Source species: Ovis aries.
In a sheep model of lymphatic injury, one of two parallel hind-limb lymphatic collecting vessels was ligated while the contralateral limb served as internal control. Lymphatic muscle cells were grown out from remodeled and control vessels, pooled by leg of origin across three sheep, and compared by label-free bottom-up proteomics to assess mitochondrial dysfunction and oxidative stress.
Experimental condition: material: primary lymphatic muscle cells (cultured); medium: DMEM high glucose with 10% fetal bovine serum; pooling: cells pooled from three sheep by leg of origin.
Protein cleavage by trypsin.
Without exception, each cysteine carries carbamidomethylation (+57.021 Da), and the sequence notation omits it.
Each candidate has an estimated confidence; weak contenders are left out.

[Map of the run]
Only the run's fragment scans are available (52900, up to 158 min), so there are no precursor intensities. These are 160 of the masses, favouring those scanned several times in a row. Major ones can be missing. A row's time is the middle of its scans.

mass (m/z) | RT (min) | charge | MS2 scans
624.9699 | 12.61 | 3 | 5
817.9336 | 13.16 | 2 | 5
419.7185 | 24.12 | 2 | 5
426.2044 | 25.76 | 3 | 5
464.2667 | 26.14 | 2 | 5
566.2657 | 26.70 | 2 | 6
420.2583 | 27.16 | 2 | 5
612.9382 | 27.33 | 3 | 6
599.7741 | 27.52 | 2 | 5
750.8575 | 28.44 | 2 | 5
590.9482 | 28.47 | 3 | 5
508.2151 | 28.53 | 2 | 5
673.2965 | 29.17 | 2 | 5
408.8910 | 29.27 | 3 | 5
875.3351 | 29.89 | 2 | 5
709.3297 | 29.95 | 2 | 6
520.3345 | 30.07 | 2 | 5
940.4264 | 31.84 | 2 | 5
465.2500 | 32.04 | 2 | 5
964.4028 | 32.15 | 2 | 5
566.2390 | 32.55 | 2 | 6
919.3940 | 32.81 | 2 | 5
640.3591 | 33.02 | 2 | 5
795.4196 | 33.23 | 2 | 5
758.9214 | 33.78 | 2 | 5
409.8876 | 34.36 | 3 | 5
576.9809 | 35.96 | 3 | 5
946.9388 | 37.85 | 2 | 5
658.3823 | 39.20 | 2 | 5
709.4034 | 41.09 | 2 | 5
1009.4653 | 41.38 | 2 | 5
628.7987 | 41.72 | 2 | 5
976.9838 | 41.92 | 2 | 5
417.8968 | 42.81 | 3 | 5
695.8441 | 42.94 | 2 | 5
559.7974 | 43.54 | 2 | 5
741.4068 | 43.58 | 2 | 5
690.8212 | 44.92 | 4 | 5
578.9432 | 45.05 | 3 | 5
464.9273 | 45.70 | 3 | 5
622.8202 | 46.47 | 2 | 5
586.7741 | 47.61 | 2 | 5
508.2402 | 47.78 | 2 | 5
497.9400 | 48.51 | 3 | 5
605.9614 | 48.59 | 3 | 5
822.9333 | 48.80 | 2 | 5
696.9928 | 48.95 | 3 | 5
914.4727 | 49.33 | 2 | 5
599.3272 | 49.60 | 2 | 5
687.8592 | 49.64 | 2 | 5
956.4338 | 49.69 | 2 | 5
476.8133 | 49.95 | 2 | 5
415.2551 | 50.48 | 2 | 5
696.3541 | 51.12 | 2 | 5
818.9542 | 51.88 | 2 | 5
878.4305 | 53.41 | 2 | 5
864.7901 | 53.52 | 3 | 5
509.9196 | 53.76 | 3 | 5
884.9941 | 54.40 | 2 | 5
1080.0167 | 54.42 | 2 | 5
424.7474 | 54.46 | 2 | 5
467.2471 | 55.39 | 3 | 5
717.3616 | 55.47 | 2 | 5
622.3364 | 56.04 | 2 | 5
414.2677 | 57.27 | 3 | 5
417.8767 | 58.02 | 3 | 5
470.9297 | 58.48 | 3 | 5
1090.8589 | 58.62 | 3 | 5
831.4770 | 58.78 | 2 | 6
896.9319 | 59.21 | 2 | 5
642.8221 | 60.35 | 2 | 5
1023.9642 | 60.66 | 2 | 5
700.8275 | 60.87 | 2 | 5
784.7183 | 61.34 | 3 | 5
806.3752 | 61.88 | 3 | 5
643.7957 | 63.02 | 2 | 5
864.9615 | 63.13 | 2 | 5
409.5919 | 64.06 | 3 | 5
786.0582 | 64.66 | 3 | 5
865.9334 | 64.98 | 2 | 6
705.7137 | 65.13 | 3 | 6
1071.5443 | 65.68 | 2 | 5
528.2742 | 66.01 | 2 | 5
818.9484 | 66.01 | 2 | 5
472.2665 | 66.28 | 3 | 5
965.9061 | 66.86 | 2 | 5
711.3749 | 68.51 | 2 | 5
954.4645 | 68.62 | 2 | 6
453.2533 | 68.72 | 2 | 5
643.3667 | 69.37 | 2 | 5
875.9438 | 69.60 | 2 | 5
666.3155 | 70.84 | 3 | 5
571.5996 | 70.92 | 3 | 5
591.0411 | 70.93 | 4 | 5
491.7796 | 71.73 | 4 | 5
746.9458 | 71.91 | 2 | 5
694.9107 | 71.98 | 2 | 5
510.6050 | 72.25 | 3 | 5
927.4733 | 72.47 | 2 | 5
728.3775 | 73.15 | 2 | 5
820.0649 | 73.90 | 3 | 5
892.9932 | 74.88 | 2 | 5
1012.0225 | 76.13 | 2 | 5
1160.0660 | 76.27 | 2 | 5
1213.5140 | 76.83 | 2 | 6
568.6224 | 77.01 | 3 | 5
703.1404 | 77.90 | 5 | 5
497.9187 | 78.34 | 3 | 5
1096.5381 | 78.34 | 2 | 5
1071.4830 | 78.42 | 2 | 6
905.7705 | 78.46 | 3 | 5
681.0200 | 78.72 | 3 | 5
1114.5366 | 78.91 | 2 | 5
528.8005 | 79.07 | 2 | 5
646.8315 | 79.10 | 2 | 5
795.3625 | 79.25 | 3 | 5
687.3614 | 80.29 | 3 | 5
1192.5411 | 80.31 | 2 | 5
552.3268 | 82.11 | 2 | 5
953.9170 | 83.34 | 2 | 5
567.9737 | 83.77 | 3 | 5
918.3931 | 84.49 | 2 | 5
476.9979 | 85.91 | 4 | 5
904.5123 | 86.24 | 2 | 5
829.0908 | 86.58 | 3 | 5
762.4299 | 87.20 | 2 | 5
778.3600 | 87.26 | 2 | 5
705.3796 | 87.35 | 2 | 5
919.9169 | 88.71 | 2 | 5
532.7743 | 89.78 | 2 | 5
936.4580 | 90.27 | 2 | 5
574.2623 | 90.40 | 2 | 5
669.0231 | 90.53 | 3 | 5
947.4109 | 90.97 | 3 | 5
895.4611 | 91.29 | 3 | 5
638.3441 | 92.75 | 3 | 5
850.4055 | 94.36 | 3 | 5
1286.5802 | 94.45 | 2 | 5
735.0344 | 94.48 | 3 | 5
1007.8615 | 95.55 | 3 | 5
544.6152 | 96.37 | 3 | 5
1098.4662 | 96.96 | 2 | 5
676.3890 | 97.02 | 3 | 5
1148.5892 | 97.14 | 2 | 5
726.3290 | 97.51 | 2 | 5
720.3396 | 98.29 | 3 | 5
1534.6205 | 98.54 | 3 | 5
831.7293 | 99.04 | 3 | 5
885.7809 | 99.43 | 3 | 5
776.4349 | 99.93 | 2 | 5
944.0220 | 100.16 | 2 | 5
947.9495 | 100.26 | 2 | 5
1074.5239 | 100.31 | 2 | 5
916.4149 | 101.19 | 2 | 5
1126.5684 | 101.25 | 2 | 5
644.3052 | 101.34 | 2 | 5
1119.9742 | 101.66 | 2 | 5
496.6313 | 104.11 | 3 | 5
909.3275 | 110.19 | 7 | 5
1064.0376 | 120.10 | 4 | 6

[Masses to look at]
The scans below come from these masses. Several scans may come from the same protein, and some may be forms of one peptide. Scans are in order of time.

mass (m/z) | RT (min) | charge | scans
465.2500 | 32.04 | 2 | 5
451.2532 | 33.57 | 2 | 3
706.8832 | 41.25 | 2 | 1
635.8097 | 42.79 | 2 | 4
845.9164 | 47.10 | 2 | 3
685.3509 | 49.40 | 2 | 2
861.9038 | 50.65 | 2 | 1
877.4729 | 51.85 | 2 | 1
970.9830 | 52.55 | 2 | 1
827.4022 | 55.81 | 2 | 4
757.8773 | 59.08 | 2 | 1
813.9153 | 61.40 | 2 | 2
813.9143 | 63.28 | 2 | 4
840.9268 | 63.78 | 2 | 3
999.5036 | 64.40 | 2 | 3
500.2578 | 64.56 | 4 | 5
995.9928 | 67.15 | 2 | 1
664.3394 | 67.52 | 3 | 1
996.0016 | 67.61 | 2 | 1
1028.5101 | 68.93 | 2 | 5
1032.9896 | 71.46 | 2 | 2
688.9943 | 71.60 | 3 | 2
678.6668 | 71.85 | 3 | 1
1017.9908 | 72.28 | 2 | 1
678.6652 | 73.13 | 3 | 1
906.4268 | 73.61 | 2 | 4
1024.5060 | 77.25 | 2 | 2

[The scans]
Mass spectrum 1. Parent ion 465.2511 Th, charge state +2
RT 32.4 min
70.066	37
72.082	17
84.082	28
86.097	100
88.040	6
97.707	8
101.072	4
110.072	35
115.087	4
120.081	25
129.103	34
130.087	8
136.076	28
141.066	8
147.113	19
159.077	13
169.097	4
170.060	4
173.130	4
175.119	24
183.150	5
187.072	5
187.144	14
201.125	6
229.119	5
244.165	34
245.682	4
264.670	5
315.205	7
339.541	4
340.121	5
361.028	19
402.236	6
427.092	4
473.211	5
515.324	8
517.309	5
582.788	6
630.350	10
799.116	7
Leading candidate: ADLDISAPK
Estimated probability: 99%
Labelled peaks: {"147.113": "y(1)", "244.165": "y(2)", "315.205": "y(3)", "402.236": "y(4)", "515.324": "y(5)", "630.350": "y(6)", "187.072": "b(2)", "129.103": "y(1)-H2O", "130.087": "y(1)-NH3", "159.077": "a(2)", "169.097": "int(AP)", "173.130": "int(IS-CO)", "201.125": "int(IS)", "229.119": "int(DL)", "70.066": "immonium P", "84.082": "immonium K-NH3", "86.097": "immonium L/I", "88.040": "immonium D"}

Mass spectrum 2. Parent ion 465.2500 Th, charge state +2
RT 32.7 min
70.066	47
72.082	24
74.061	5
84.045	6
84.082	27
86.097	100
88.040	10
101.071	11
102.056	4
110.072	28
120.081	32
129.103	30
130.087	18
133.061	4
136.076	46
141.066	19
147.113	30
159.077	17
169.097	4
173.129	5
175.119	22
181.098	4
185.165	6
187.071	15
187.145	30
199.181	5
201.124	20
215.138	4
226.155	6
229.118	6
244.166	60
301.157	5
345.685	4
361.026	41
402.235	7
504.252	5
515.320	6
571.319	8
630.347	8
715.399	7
Same precursor as scan 1 and at about the same time. The peaks in common include that scan's b(2), y(1), y(2), y(4), y(5) and y(6).
Leading candidate: ADLDISAPK
Estimated probability: 99%
Labelled peaks: {"147.113": "y(1)", "244.166": "y(2)", "402.235": "y(4)", "515.320": "y(5)", "630.347": "y(6)", "187.071": "b(2)", "129.103": "y(1)-H2O", "130.087": "y(1)-NH3", "226.155": "y(2)-H2O", "159.077": "a(2)", "169.097": "int(AP)", "173.129": "int(IS-CO)", "201.124": "int(IS)", "229.118": "int(DL)", "70.066": "immonium P", "84.082": "immonium K-NH3", "86.097": "immonium L/I", "88.040": "immonium D"}

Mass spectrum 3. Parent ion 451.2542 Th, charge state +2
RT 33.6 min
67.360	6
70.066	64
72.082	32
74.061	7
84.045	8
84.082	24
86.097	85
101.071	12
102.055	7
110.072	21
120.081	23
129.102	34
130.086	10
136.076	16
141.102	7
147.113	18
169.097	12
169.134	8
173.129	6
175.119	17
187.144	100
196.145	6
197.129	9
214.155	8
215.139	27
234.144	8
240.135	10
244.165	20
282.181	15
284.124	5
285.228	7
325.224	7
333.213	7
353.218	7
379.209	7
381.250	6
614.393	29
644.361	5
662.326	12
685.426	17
Leading candidate: GSLDVSVPK
Estimated probability: 90%
Labelled peaks: {"147.113": "y(1)", "244.165": "y(2)", "644.361": "y(6)", "129.102": "y(1)-H2O", "130.086": "y(1)-NH3", "325.224": "y(3)-H2O", "240.135": "b(3)-H2O", "70.066": "immonium P", "72.082": "immonium V", "84.082": "immonium K-NH3", "86.097": "immonium L/I"}

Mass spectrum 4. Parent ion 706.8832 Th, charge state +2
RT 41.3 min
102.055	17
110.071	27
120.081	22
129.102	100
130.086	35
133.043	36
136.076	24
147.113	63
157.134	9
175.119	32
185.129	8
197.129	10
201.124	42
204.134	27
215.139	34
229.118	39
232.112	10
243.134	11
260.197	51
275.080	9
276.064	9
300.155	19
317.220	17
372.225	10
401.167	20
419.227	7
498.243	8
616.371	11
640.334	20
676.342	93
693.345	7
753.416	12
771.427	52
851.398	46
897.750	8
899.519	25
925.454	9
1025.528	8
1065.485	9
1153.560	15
Leading candidate: VEGDIKGPEIDLK
Estimated probability: 95%
Labelled peaks: {"147.113": "y(1)", "260.197": "y(2)", "771.427": "y(7)", "899.519": "y(8)", "229.118": "b(2)", "401.167": "b(4)", "925.454": "b(9)", "129.102": "y(1)-H2O", "130.086": "y(1)-NH3", "753.416": "y(7)-H2O", "201.124": "a(2)", "102.055": "immonium E"}

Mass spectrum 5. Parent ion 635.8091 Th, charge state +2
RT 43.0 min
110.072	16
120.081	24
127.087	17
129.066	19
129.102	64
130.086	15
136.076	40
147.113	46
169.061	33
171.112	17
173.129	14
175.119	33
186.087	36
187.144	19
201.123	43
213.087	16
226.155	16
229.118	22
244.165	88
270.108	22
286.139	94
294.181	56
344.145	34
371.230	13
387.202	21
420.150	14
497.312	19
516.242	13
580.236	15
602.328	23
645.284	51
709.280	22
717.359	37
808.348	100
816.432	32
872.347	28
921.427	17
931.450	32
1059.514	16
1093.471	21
Leading candidate: GQGPDVDMNLPK
Estimated probability: 99%
Labelled peaks: {"147.113": "y(1)", "244.165": "y(2)", "602.328": "y(5)", "717.359": "y(6)", "816.432": "y(7)", "931.450": "y(8)", "186.087": "b(2)", "129.102": "y(1)-H2O", "130.086": "y(1)-NH3", "226.155": "y(2)-H2O", "169.061": "b(2)-NH3", "270.108": "int(GPD)"}

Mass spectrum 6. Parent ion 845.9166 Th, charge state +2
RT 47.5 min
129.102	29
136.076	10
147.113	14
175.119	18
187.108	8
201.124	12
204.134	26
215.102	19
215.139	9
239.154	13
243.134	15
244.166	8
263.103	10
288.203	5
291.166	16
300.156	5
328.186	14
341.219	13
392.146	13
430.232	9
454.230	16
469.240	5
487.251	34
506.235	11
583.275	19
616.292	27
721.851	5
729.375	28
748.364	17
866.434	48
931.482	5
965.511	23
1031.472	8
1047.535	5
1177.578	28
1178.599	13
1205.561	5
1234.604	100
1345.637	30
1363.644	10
Leading candidate: VDIEGPDVHLEGPEGK
Estimated probability: 99%
Labelled peaks: {"147.113": "y(1)", "204.134": "y(2)", "430.232": "y(4)", "487.251": "y(5)", "616.292": "y(6)", "729.375": "y(7)", "866.434": "y(8)", "965.511": "y(9)", "1177.578": "y(11)", "1234.604": "y(12)", "1363.644": "y(13)", "215.102": "b(2)", "328.186": "b(3)", "129.102": "y(1)-H2O", "469.240": "y(5)-H2O", "1345.637": "y(13)-H2O", "187.108": "a(2)", "215.139": "int(IE-CO)", "243.134": "int(IE)", "300.156": "int(IEG)"}

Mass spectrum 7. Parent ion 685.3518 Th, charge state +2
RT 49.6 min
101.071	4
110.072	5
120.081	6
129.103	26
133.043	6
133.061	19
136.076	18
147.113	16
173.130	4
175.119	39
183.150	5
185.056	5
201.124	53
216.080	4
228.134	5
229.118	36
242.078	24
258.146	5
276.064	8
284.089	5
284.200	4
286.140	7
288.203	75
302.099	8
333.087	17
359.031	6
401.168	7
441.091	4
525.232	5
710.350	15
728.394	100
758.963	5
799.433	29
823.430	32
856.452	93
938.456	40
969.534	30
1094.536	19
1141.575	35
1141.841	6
Leading candidate: VEGDLGAPEVDIR
Estimated probability: 99%
Labelled peaks: {"175.119": "y(1)", "288.203": "y(2)", "728.394": "y(6)", "799.433": "y(7)", "856.452": "y(8)", "969.534": "y(9)", "1141.575": "y(11)", "229.118": "b(2)", "286.140": "b(3)", "401.168": "b(4)", "201.124": "a(2)", "258.146": "a(3)", "284.089": "int(EGD-H2O)", "302.099": "int(EGD)"}
Likely co-fragmented peptide: DCGVDLGSEVYR, 2+, precursor 685.31. Ions: b(2) 276.064, b(3) 333.087, y(6) 710.350, y(7) 823.430, y(8) 938.456

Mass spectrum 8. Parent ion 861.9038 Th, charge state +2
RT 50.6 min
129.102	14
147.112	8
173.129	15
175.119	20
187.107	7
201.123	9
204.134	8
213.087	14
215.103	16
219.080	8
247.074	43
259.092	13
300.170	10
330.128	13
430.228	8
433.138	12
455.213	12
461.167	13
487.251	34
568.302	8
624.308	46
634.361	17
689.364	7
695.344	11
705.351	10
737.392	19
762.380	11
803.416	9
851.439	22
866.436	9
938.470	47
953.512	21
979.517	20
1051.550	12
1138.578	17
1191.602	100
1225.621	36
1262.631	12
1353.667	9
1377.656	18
Leading candidate: MDVDAPDIEIHGPEGK
Estimated probability: 99%
Labelled peaks: {"147.112": "y(1)", "204.134": "y(2)", "430.228": "y(4)", "487.251": "y(5)", "624.308": "y(6)", "737.392": "y(7)", "866.436": "y(8)", "979.517": "y(9)", "1191.602": "y(11)", "1262.631": "y(12)", "1377.656": "y(13)", "247.074": "b(2)", "461.167": "b(4)", "129.102": "y(1)-H2O", "187.107": "y(2)-NH3", "219.080": "a(2)", "213.087": "int(PD)", "215.103": "int(DV)", "330.128": "int(DVD)", "455.213": "int(PDIE)", "705.351": "int(PDIEIH)"}

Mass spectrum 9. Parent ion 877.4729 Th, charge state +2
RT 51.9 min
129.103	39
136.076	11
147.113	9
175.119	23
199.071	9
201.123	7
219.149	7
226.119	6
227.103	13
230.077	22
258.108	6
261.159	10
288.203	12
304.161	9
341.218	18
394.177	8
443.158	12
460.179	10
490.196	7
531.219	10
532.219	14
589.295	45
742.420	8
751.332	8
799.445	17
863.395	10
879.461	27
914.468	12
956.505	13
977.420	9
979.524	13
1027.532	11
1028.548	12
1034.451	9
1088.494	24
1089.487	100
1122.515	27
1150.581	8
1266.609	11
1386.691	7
Leading candidate: VKGDLDVAGPNLEGELK
Estimated probability: 60%
Other possibilities: something unlisted, 40%
Labelled peaks: {"147.113": "y(1)", "956.505": "y(9)", "1027.532": "y(10)", "129.103": "y(1)-H2O"}

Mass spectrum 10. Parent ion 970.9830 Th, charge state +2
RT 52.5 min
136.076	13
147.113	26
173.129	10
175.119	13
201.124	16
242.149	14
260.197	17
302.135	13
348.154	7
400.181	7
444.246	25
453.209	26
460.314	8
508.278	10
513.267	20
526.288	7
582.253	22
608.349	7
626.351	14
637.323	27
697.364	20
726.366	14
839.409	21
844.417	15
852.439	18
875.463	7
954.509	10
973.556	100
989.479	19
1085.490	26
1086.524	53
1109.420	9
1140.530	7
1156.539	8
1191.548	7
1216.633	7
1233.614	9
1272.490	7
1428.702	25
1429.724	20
Leading candidate: VDINAPDAGVHGPDWHLK
Estimated probability: 90%
Labelled peaks: {"147.113": "y(1)", "260.197": "y(2)", "852.439": "y(7)", "1216.633": "y(11)", "1428.702": "y(13)", "513.267": "b(5)"}

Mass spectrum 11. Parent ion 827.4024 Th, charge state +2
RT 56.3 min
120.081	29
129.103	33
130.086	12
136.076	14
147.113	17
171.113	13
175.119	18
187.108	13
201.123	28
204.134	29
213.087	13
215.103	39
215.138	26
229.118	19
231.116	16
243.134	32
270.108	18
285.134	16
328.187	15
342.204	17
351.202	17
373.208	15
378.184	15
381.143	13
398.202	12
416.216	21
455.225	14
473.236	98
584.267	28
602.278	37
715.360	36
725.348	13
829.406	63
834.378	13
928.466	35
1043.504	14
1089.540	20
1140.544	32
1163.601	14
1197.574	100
Leading candidate: VDIEGPDVNLEGPDGK
Estimated probability: 50%
Other possibilities: VDLEGPDVNLEGPDGK, 50%
Leucine and isoleucine cannot be told apart here.
Labelled peaks for the first candidate: {"147.113": "y(1)", "204.134": "y(2)", "416.216": "y(4)", "473.236": "y(5)", "602.278": "y(6)", "715.360": "y(7)", "829.406": "y(8)", "928.466": "y(9)", "1043.504": "y(10)", "1140.544": "y(11)", "1197.574": "y(12)", "215.103": "b(2)", "328.187": "b(3)", "129.103": "y(1)-H2O", "130.086": "y(1)-NH3", "398.202": "y(4)-H2O", "455.225": "y(5)-H2O", "584.267": "y(6)-H2O", "187.108": "a(2)", "201.123": "int(DI-CO)", "213.087": "int(PD)", "215.138": "int(IE-CO)", "229.118": "int(DI)", "243.134": "int(IE)", "270.108": "int(GPD)"}

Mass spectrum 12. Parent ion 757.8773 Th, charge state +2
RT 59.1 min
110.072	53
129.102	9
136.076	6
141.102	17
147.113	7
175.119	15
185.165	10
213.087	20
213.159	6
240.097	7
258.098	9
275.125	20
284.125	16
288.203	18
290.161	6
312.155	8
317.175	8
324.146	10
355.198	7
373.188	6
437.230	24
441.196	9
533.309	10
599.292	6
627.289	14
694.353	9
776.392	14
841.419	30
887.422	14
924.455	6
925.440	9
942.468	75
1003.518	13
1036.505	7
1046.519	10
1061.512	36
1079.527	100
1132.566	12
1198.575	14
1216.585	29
Leading candidate: APDVEVQGADWSLK
Estimated probability: 90%
Labelled peaks: {"147.113": "y(1)", "533.309": "y(4)", "776.392": "y(7)", "1003.518": "y(9)", "1132.566": "y(10)", "284.125": "b(3)", "129.102": "y(1)-H2O", "887.422": "y(8)-NH3", "141.102": "a(2)"}

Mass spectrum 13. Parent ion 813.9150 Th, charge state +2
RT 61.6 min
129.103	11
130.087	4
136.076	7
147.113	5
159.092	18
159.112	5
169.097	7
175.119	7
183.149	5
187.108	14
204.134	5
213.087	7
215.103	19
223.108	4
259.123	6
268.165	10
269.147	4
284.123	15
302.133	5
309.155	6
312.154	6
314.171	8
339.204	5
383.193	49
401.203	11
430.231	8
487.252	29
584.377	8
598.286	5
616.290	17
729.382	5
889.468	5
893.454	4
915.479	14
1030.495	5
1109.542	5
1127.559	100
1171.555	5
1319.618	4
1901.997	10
Leading candidate: VDVSVPDVSIEGPEGK
Estimated probability: 99%
Labelled peaks: {"147.113": "y(1)", "204.134": "y(2)", "430.231": "y(4)", "487.252": "y(5)", "616.290": "y(6)", "729.382": "y(7)", "915.479": "y(9)", "1030.495": "y(10)", "1127.559": "y(11)", "215.103": "b(2)", "314.171": "b(3)", "401.203": "b(4)", "129.103": "y(1)-H2O", "130.087": "y(1)-NH3", "598.286": "y(6)-H2O", "1109.542": "y(11)-H2O", "383.193": "b(4)-H2O", "187.108": "a(2)", "213.087": "int(PD)", "284.123": "int(EGP)", "302.133": "int(DVS)", "312.154": "int(VPD)"}

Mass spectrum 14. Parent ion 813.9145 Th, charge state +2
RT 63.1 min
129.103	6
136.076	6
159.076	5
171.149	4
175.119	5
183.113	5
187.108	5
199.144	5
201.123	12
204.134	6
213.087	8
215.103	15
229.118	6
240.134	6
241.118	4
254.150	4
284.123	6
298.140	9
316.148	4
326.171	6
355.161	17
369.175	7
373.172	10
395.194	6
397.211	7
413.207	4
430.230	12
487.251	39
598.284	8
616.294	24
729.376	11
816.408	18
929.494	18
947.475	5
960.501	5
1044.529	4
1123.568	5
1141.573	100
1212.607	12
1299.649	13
Leading candidate: VDISAPDLSIEGPEGK
Estimated probability: 99%
Labelled peaks: {"204.134": "y(2)", "430.230": "y(4)", "487.251": "y(5)", "616.294": "y(6)", "729.376": "y(7)", "816.408": "y(8)", "929.494": "y(9)", "1044.529": "y(10)", "1141.573": "y(11)", "1212.607": "y(12)", "1299.649": "y(13)", "215.103": "b(2)", "129.103": "y(1)-H2O", "316.148": "y(3)-NH3", "413.207": "y(4)-NH3", "598.284": "y(6)-H2O", "1123.568": "y(11)-H2O", "397.211": "b(4)-H2O", "187.108": "a(2)", "159.076": "int(SA)", "183.113": "int(IS-H2O)", "201.123": "int(IS)", "213.087": "int(PD)", "229.118": "int(DI)", "284.123": "int(APD)", "326.171": "int(PDL)"}

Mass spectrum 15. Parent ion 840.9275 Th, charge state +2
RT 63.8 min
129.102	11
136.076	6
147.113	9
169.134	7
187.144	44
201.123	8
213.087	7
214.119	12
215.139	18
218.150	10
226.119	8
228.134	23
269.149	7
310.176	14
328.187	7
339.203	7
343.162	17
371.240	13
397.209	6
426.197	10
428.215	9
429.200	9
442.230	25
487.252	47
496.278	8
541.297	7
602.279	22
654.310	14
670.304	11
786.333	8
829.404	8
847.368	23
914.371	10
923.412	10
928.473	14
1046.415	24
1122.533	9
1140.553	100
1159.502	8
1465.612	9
Leading candidate: VDINVPDVNIDGPDAK
Estimated probability: 99%
Labelled peaks: {"147.113": "y(1)", "218.150": "y(2)", "487.252": "y(5)", "602.279": "y(6)", "829.404": "y(8)", "928.473": "y(9)", "1140.553": "y(11)", "328.187": "b(3)", "442.230": "b(4)", "541.297": "b(5)", "129.102": "y(1)-H2O", "201.123": "y(2)-NH3", "1122.533": "y(11)-H2O", "310.176": "b(3)-H2O", "213.087": "int(PD)", "214.119": "int(NV)", "228.134": "int(IN)", "343.162": "int(DIN)", "426.197": "int(NVPD)", "654.310": "int(PDVNID)"}

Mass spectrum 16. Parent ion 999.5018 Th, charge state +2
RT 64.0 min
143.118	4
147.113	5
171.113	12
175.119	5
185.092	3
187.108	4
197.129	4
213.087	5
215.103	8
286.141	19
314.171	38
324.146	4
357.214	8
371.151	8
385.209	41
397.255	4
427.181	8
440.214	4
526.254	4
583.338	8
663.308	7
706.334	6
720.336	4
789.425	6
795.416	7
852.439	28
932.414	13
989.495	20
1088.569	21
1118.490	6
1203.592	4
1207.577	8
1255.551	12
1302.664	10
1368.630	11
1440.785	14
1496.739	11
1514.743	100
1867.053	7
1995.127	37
Leading candidate: VDVAVPDVDVHGPDWHLK
Estimated probability: 90%
Labelled peaks: {"147.113": "y(1)", "397.255": "y(3)", "583.338": "y(4)", "852.439": "y(7)", "989.495": "y(8)", "1088.569": "y(9)", "1302.664": "y(11)", "1514.743": "y(13)", "215.103": "b(2)", "314.171": "b(3)", "385.209": "b(4)", "795.416": "b(8)", "1203.592": "b(12)", "1496.739": "y(13)-H2O", "187.108": "a(2)", "357.214": "a(4)", "143.118": "int(VA-CO)", "171.113": "int(VA)", "185.092": "int(PD-CO)", "197.129": "int(VP)", "213.087": "int(PD)", "286.141": "int(DVA)", "324.146": "int(WH)", "427.181": "int(PDVD)", "526.254": "int(PDVDV)", "663.308": "int(PDVDVH)"}

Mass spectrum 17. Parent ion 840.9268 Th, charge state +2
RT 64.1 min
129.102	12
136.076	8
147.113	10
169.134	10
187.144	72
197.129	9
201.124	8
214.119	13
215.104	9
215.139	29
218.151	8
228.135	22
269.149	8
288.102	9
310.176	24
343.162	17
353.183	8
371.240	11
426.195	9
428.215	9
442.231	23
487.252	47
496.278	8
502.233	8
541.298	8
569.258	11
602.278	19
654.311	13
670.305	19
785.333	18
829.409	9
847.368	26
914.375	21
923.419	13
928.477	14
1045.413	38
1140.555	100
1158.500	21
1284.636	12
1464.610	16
Same precursor as scan 15 and at about the same time. Recurring here: scan 15's b(5), y(1), y(2), y(5), y(6), y(8), y(9) and y(11).
Leading candidate: VDINVPDVNIDGPDAK
Estimated probability: 99%
Labelled peaks: {"147.113": "y(1)", "218.151": "y(2)", "487.252": "y(5)", "602.278": "y(6)", "829.409": "y(8)", "928.477": "y(9)", "1140.555": "y(11)", "215.104": "b(2)", "442.231": "b(4)", "541.298": "b(5)", "129.102": "y(1)-H2O", "201.124": "y(2)-NH3", "310.176": "b(3)-H2O", "343.162": "int(DIN)", "654.311": "int(PDVNID)"}
Likely co-fragmented peptide: TLSSMIMEDTSGDYK, 2+, precursor 839.37. Ions: b(2) 215.139, y(5) 569.258, y(6) 670.305, y(7) 785.333, y(8) 914.375, y(9) 1045.413, y(10) 1158.500

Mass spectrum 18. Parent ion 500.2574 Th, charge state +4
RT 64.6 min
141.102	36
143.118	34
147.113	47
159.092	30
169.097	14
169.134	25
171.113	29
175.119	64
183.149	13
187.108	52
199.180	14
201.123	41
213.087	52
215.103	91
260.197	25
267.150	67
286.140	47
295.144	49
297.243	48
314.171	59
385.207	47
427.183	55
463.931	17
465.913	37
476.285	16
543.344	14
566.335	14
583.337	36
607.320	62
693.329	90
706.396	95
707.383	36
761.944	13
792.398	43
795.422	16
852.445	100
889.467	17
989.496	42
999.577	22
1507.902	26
Same neutral mass as scan 16, at another charge. Recurring here: scan 16's b(2), b(3), b(4), b(8), y(1), y(4), y(7) and y(8).
Leading candidate: VDVAVPDVDVHGPDWHLK
Estimated probability: 99%
Labelled peaks: {"147.113": "y(1)", "260.197": "y(2)", "583.337": "y(4)", "852.445": "y(7)", "989.496": "y(8)", "215.103": "b(2)", "314.171": "b(3)", "385.207": "b(4)", "795.422": "b(8)", "187.108": "a(2)", "286.140": "int(DVA)", "427.183": "int(PDVD)", "159.092": "immonium W"}

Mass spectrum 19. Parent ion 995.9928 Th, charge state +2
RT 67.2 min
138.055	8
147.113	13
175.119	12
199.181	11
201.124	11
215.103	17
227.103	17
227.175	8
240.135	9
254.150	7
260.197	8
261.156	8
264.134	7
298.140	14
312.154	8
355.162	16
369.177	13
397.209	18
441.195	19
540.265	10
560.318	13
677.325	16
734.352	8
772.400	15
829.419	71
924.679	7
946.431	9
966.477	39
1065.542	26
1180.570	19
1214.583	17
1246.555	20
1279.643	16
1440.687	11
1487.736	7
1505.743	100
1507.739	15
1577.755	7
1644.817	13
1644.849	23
Leading candidate: VDLSAPEVDVHGPDWNLK
Estimated probability: 99%
Labelled peaks: {"147.113": "y(1)", "260.197": "y(2)", "560.318": "y(4)", "772.400": "y(6)", "829.419": "y(7)", "966.477": "y(8)", "1065.542": "y(9)", "1180.570": "y(10)", "1279.643": "y(11)", "1505.743": "y(13)", "215.103": "b(2)", "1487.736": "y(13)-H2O", "397.209": "b(4)-H2O", "201.124": "int(LS)", "227.103": "int(PE)", "298.140": "int(APE)", "441.195": "int(PEVD)", "540.265": "int(PEVDV)", "677.325": "int(PEVDVH)"}

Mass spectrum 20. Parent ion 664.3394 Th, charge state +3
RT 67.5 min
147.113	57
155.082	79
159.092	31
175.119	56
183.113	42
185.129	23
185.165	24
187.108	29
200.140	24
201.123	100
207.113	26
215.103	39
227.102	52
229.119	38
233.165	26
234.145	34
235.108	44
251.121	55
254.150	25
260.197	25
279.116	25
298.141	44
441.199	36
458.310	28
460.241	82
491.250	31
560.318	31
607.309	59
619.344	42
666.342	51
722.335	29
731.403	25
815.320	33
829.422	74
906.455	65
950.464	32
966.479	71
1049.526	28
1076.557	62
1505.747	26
The same neutral mass as scan 19, in a different charge state and at about the same time. Recurring here: that scan's b(2), y(1), y(2), y(4), y(7), y(8) and y(13).
Leading candidate: VDLSAPEVDVHGPDWNLK
Estimated probability: 90%
Labelled peaks: {"147.113": "y(1)", "260.197": "y(2)", "560.318": "y(4)", "829.422": "y(7)", "966.479": "y(8)", "1505.747": "y(13)", "215.103": "b(2)", "187.108": "a(2)", "298.141": "int(APE)", "441.199": "int(PEVD)", "159.092": "immonium W"}

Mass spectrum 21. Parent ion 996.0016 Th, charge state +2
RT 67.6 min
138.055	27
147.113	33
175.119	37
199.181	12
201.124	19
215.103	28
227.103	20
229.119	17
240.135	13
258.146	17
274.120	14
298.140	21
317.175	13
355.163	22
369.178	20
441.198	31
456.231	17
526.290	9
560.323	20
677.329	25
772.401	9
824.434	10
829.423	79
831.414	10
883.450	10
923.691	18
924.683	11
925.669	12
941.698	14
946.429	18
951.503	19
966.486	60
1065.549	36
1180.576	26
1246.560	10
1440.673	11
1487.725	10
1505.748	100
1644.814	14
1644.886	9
The same neutral mass as scan 20, in a different charge state and at about the same time. The peaks in common include scan 20's b(2), y(1), y(4), y(7), y(8) and y(13).
Leading candidate: VDLSAPEVDVHGPDWNLK
Estimated probability: 99%
Labelled peaks: {"147.113": "y(1)", "560.323": "y(4)", "772.401": "y(6)", "829.423": "y(7)", "966.486": "y(8)", "1065.549": "y(9)", "1180.576": "y(10)", "1505.748": "y(13)", "215.103": "b(2)", "1487.725": "y(13)-H2O", "201.124": "int(LS)", "227.103": "int(PE)", "229.119": "int(DL)", "298.140": "int(APE)", "441.198": "int(PEVD)", "677.329": "int(PEVDVH)"}

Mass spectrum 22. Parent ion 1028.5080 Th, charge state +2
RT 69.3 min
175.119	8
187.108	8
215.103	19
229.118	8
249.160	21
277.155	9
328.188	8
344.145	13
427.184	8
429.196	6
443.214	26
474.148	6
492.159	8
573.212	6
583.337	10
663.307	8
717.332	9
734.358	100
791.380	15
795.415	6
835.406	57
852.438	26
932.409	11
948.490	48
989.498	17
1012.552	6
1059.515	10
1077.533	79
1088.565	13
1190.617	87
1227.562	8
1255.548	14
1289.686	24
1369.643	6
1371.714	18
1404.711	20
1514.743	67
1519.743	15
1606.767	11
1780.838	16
Leading candidate: VDIDVPDVDVHGPDWHLK
Estimated probability: 99%
Labelled peaks: {"583.337": "y(4)", "795.415": "y(6)", "852.438": "y(7)", "989.498": "y(8)", "1088.565": "y(9)", "1514.743": "y(13)", "215.103": "b(2)", "328.188": "b(3)", "443.214": "b(4)", "187.108": "a(2)", "344.145": "int(DID)", "427.184": "int(DVPD)", "429.196": "int(DVDV)", "663.307": "int(PDVDVH)"}

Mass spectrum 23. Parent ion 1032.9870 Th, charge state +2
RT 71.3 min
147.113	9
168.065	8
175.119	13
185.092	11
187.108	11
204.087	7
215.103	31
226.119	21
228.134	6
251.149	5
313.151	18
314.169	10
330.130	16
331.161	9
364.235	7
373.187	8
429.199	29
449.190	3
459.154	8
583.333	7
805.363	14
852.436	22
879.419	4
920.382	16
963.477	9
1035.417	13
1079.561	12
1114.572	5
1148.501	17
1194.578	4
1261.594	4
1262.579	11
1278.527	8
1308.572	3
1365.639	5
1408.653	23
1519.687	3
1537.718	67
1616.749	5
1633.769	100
Leading candidate: VDVDVPDMDVQGPDWHLK
Estimated probability: 99%
Labelled peaks: {"147.113": "y(1)", "583.333": "y(4)", "852.436": "y(7)", "1079.561": "y(9)", "1194.578": "y(10)", "1537.718": "y(13)", "215.103": "b(2)", "314.169": "b(3)", "429.199": "b(4)", "963.477": "y(8)-NH3", "1519.687": "y(13)-H2O", "187.108": "a(2)", "330.130": "int(DVD)", "459.154": "int(PDMD)"}

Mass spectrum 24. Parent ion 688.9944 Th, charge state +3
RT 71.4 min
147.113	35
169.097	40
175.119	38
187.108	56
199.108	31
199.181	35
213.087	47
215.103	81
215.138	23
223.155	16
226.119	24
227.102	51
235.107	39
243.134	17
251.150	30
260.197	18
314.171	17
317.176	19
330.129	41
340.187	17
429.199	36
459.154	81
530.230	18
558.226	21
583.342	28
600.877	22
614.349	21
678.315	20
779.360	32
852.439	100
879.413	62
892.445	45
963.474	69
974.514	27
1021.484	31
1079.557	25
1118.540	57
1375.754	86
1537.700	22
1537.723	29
Same neutral mass as scan 23, at another charge and at about the same time. Shared peaks include scan 23's b(2), b(3), b(4), y(1), y(4), y(7), y(9) and y(13).
Leading candidate: VDVDVPDMDVQGPDWHLK
Estimated probability: 99%
Labelled peaks: {"147.113": "y(1)", "260.197": "y(2)", "583.342": "y(4)", "852.439": "y(7)", "1079.557": "y(9)", "1537.700": "y(13)", "215.103": "b(2)", "314.171": "b(3)", "429.199": "b(4)", "963.474": "y(8)-NH3", "187.108": "a(2)", "330.129": "int(DVD)", "459.154": "int(PDMD)", "558.226": "int(PDMDV)"}

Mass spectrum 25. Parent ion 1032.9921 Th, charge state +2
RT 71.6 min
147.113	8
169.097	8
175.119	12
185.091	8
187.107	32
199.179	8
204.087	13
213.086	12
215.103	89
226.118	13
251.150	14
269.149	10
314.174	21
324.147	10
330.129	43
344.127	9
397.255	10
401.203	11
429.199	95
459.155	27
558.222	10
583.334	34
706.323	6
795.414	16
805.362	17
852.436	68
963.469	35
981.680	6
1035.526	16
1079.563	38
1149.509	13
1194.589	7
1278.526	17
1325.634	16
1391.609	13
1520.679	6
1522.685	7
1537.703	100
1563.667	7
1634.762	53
The same neutral mass as scan 24, at another charge and at about the same time. Recurring here: scan 24's b(2), b(3), b(4), y(1), y(4), y(7), y(9) and y(13).
Leading candidate: VDVDVPDMDVQGPDWHLK
Estimated probability: 99%
Labelled peaks: {"147.113": "y(1)", "397.255": "y(3)", "583.334": "y(4)", "795.414": "y(6)", "852.436": "y(7)", "1079.563": "y(9)", "1194.589": "y(10)", "1325.634": "y(11)", "1537.703": "y(13)", "215.103": "b(2)", "314.174": "b(3)", "429.199": "b(4)", "963.469": "y(8)-NH3", "1520.679": "y(13)-NH3", "187.107": "a(2)", "401.203": "a(4)", "185.091": "int(PD-CO)", "213.086": "int(PD)", "251.150": "int(HL)", "324.147": "int(WH)", "330.129": "int(DVD)", "344.127": "int(PDM)", "459.155": "int(PDMD)", "558.222": "int(PDMDV)"}

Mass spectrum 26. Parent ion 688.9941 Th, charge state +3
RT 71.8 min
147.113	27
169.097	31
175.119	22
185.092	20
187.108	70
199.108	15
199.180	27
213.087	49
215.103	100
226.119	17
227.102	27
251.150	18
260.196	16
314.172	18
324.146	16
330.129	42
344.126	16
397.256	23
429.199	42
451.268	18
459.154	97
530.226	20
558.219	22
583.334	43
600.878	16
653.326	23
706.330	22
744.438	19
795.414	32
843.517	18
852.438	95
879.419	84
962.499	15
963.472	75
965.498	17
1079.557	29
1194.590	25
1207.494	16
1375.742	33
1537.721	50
The same precursor as scan 24 and at about the same time. The peaks in common include scan 24's b(3), b(4), y(1), y(2), y(4), y(7), y(9) and y(13).
Leading candidate: VDVDVPDMDVQGPDWHLK
Estimated probability: 99%
Labelled peaks: {"147.113": "y(1)", "260.196": "y(2)", "397.256": "y(3)", "583.334": "y(4)", "795.414": "y(6)", "852.438": "y(7)", "1079.557": "y(9)", "1194.590": "y(10)", "1537.721": "y(13)", "215.103": "b(2)", "314.172": "b(3)", "429.199": "b(4)", "963.472": "y(8)-NH3", "187.108": "a(2)", "185.092": "int(PD-CO)", "213.087": "int(PD)", "251.150": "int(HL)", "324.146": "int(WH)", "330.129": "int(DVD)", "344.126": "int(PDM)", "459.154": "int(PDMD)", "558.219": "int(PDMDV)"}

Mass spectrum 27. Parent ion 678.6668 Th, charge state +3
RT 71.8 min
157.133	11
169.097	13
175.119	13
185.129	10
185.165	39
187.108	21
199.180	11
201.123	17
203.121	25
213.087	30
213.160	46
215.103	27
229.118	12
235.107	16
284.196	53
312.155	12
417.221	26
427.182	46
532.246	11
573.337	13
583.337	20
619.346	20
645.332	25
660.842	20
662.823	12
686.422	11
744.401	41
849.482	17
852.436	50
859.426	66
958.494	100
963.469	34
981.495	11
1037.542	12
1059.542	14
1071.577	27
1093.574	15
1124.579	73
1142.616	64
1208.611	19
Leading candidate: VDVDVPDVDVEGPDWHLK
Estimated probability: 50%
Other possibilities: VDIDAPDVDIQGPDWHLK via the M+1 peak, 10%; something unlisted, 40%
The evidence is split between these peptides.
Labelled peaks for the first candidate: {"583.337": "y(4)", "852.436": "y(7)", "981.495": "y(8)", "215.103": "b(2)", "963.469": "y(8)-H2O", "187.108": "a(2)"}
Likely co-fragmented peptide: LVAIVDVIDQNR, 2+, precursor 677.89. Ions: y(1) 175.119, b(2) 213.160, b(3) 284.196, y(3) 417.221, y(4) 532.246, y(5) 645.332, y(6) 744.401, y(7) 859.426, y(8) 958.494, y(9) 1071.577, y(10) 1142.616

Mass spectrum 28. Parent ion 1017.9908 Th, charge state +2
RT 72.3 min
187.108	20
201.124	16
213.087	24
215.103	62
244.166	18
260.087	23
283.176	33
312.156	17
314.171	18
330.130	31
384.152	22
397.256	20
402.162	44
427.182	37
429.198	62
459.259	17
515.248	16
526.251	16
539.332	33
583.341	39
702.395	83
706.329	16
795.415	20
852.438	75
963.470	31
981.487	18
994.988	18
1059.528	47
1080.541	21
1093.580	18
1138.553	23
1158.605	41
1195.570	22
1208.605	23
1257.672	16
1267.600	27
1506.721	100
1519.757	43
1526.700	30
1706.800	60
Leading candidate: VDVDVPDVDVEGPDWHLK via the M+1 peak
Estimated probability: 99%
Labelled peaks: {"397.256": "y(3)", "583.341": "y(4)", "795.415": "y(6)", "852.438": "y(7)", "981.487": "y(8)", "1080.541": "y(9)", "1195.570": "y(10)", "1506.721": "y(13)", "215.103": "b(2)", "314.171": "b(3)", "429.198": "b(4)", "963.470": "y(8)-H2O", "187.108": "a(2)", "312.156": "int(DVP)", "330.130": "int(DVD)", "427.182": "int(DVPD)", "526.251": "int(PDVDV)"}

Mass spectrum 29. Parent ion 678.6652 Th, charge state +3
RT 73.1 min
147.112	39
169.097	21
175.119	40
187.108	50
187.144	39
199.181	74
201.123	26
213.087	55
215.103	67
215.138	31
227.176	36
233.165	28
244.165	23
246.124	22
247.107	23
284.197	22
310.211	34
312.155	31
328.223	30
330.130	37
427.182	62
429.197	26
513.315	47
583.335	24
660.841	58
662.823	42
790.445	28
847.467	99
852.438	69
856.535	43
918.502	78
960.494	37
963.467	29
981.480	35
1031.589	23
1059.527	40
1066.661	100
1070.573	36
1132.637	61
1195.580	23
Leading candidate: VDVDVPDVDVEGPDWHLK
Estimated probability: 90%
Labelled peaks: {"147.112": "y(1)", "583.335": "y(4)", "852.438": "y(7)", "981.480": "y(8)", "1195.580": "y(10)", "215.103": "b(2)", "429.197": "b(4)", "963.467": "y(8)-H2O", "187.108": "a(2)", "312.155": "int(DVP)", "330.130": "int(DVD)", "427.182": "int(DVPD)"}

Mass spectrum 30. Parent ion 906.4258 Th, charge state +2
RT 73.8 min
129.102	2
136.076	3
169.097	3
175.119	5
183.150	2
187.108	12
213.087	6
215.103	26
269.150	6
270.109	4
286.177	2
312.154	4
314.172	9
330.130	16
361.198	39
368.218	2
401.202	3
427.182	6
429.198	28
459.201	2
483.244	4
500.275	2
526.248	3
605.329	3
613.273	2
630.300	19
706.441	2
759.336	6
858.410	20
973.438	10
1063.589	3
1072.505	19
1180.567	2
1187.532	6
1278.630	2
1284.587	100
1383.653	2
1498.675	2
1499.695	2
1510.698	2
Leading candidate: VDVDVPDVDVEGPDWR
Estimated probability: 99%
Labelled peaks: {"175.119": "y(1)", "361.198": "y(2)", "630.300": "y(5)", "759.336": "y(6)", "858.410": "y(7)", "973.438": "y(8)", "1072.505": "y(9)", "1187.532": "y(10)", "1284.587": "y(11)", "1383.653": "y(12)", "1498.675": "y(13)", "215.103": "b(2)", "314.172": "b(3)", "429.198": "b(4)", "459.201": "y(3)-NH3", "613.273": "y(5)-NH3", "187.108": "a(2)", "286.177": "a(3)", "401.202": "a(4)", "213.087": "int(PD)", "270.109": "int(GPD)", "312.154": "int(DVP)", "330.130": "int(DVD)", "427.182": "int(DVPD)", "526.248": "int(PDVDV)"}

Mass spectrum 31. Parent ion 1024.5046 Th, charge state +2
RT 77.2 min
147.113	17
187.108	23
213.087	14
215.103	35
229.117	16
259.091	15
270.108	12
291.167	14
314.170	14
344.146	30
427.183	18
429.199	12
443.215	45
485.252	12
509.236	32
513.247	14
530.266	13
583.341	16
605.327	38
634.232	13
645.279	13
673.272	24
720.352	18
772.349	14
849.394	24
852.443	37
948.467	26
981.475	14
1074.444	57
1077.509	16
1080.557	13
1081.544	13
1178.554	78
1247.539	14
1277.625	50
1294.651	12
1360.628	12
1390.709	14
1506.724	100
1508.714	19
Leading candidate: VDIDVPDVDVEGPDWHLK
Estimated probability: 99%
Labelled peaks: {"147.113": "y(1)", "583.341": "y(4)", "852.443": "y(7)", "981.475": "y(8)", "1080.557": "y(9)", "1294.651": "y(11)", "1506.724": "y(13)", "215.103": "b(2)", "443.215": "b(4)", "1277.625": "y(11)-NH3", "1178.554": "b(11)-H2O", "187.108": "a(2)", "213.087": "int(PD)", "229.117": "int(DI)", "270.108": "int(GPD)", "314.170": "int(VDV)", "344.146": "int(DID)", "427.183": "int(DVPD)", "429.199": "int(DVDV)"}

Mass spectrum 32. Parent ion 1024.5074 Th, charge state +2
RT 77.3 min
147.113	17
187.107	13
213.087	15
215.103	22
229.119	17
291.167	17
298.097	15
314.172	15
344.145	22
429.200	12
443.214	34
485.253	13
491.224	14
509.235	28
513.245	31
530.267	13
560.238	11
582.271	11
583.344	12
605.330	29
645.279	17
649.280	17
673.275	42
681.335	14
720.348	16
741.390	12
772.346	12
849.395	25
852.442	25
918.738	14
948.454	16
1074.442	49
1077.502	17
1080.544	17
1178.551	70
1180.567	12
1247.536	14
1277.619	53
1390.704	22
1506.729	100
Same precursor as scan 31 and at about the same time. Shared peaks include that scan's b(2), b(4), y(1), y(4), y(7), y(9) and y(13).
Leading candidate: VDIDVPDVDVEGPDWHLK
Estimated probability: 90%
Labelled peaks: {"147.113": "y(1)", "583.344": "y(4)", "852.442": "y(7)", "1080.544": "y(9)", "1506.729": "y(13)", "215.103": "b(2)", "443.214": "b(4)", "681.335": "y(5)-NH3", "1277.619": "y(11)-NH3", "1178.551": "b(11)-H2O", "187.107": "a(2)", "213.087": "int(PD)", "229.119": "int(DI)", "314.172": "int(VDV)", "344.145": "int(DID)", "429.200": "int(DVDV)"}

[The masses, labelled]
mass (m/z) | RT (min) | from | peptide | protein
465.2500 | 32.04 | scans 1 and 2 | ADLDISAPK | PDZ domain-containing protein (A0A835ZU67)
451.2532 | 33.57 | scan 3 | GSLDVSVPK | PDZ domain-containing protein (A0A835ZU67)
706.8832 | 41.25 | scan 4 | VEGDIKGPEIDLK | PDZ domain-containing protein (A0A835ZU67)
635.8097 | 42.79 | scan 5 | GQGPDVDMNLPK | PDZ domain-containing protein (A0A835ZU67)
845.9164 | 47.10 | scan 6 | VDIEGPDVHLEGPEGK | PDZ domain-containing protein (A0A835ZU67)
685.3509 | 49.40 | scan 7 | VEGDLGAPEVDIR | PDZ domain-containing protein (A0A835ZU67)
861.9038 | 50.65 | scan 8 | MDVDAPDIEIHGPEGK | PDZ domain-containing protein (A0A835ZU67)
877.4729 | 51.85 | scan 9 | VKGDLDVAGPNLEGELK (uncertain) | PDZ domain-containing protein (A0A835ZU67), if the peptide is right
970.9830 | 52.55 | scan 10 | VDINAPDAGVHGPDWHLK | PDZ domain-containing protein (A0A835ZU67)
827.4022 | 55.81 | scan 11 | VDIEGPDVNLEGPDGK (I or L uncertain) | PDZ domain-containing protein (A0A835ZU67)
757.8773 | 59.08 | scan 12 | APDVEVQGADWSLK | PDZ domain-containing protein (A0A835ZU67)
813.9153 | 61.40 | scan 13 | VDVSVPDVSIEGPEGK | PDZ domain-containing protein (A0A835ZU67)
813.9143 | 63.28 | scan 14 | VDISAPDLSIEGPEGK | PDZ domain-containing protein (A0A835ZU67)
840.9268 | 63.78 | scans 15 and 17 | VDINVPDVNIDGPDAK | PDZ domain-containing protein (A0A835ZU67)
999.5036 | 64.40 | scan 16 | VDVAVPDVDVHGPDWHLK | PDZ domain-containing protein (A0A835ZU67)
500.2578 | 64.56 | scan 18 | VDVAVPDVDVHGPDWHLK | PDZ domain-containing protein (A0A835ZU67)
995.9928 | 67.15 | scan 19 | VDLSAPEVDVHGPDWNLK | PDZ domain-containing protein (A0A835ZU67)
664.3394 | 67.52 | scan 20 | VDLSAPEVDVHGPDWNLK | PDZ domain-containing protein (A0A835ZU67)
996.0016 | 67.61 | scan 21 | VDLSAPEVDVHGPDWNLK | PDZ domain-containing protein (A0A835ZU67)
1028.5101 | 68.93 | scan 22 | VDIDVPDVDVHGPDWHLK | PDZ domain-containing protein (A0A835ZU67)
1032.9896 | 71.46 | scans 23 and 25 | VDVDVPDMDVQGPDWHLK | PDZ domain-containing protein (A0A835ZU67)
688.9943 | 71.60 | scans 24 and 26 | VDVDVPDMDVQGPDWHLK | PDZ domain-containing protein (A0A835ZU67)
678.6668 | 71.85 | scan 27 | VDVDVPDVDVEGPDWHLK (uncertain) | PDZ domain-containing protein (A0A835ZU67), if the peptide is right
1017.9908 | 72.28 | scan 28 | VDVDVPDVDVEGPDWHLK via the M+1 peak | PDZ domain-containing protein (A0A835ZU67)
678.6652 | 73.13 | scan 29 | VDVDVPDVDVEGPDWHLK | PDZ domain-containing protein (A0A835ZU67)
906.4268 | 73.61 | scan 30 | VDVDVPDVDVEGPDWR | PDZ domain-containing protein (A0A835ZU67)
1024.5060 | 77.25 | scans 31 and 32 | VDIDVPDVDVEGPDWHLK | PDZ domain-containing protein (A0A835ZU67)

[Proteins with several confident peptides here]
- Scans 1, 2, 3, 4, 5, 6, 7, 8, 10, 11, 12, 13, 14, 15, 16, 17, 18, 19, 20, 21, 22, 23, 24, 25, 26, 28, 29, 30, 31 and 32: 20 peptides of PDZ domain-containing protein (JEQ12_011133, A0A835ZU67). These scans cover residues 831-846, 1026-1043, 1071-1095, 1129-1137, 1158-1171, 1282-1297, 1410-1427, 1794-1811, 2197-2214, 2230-2241, 2325-2342, 2635-2650, 2693-2705, 2709-2726, 2837-2854, 2891-2906, 2949-2961, 3275-3290 and 3349-3364 of its 5933 residues. Scans 9 and 27 may belong here too.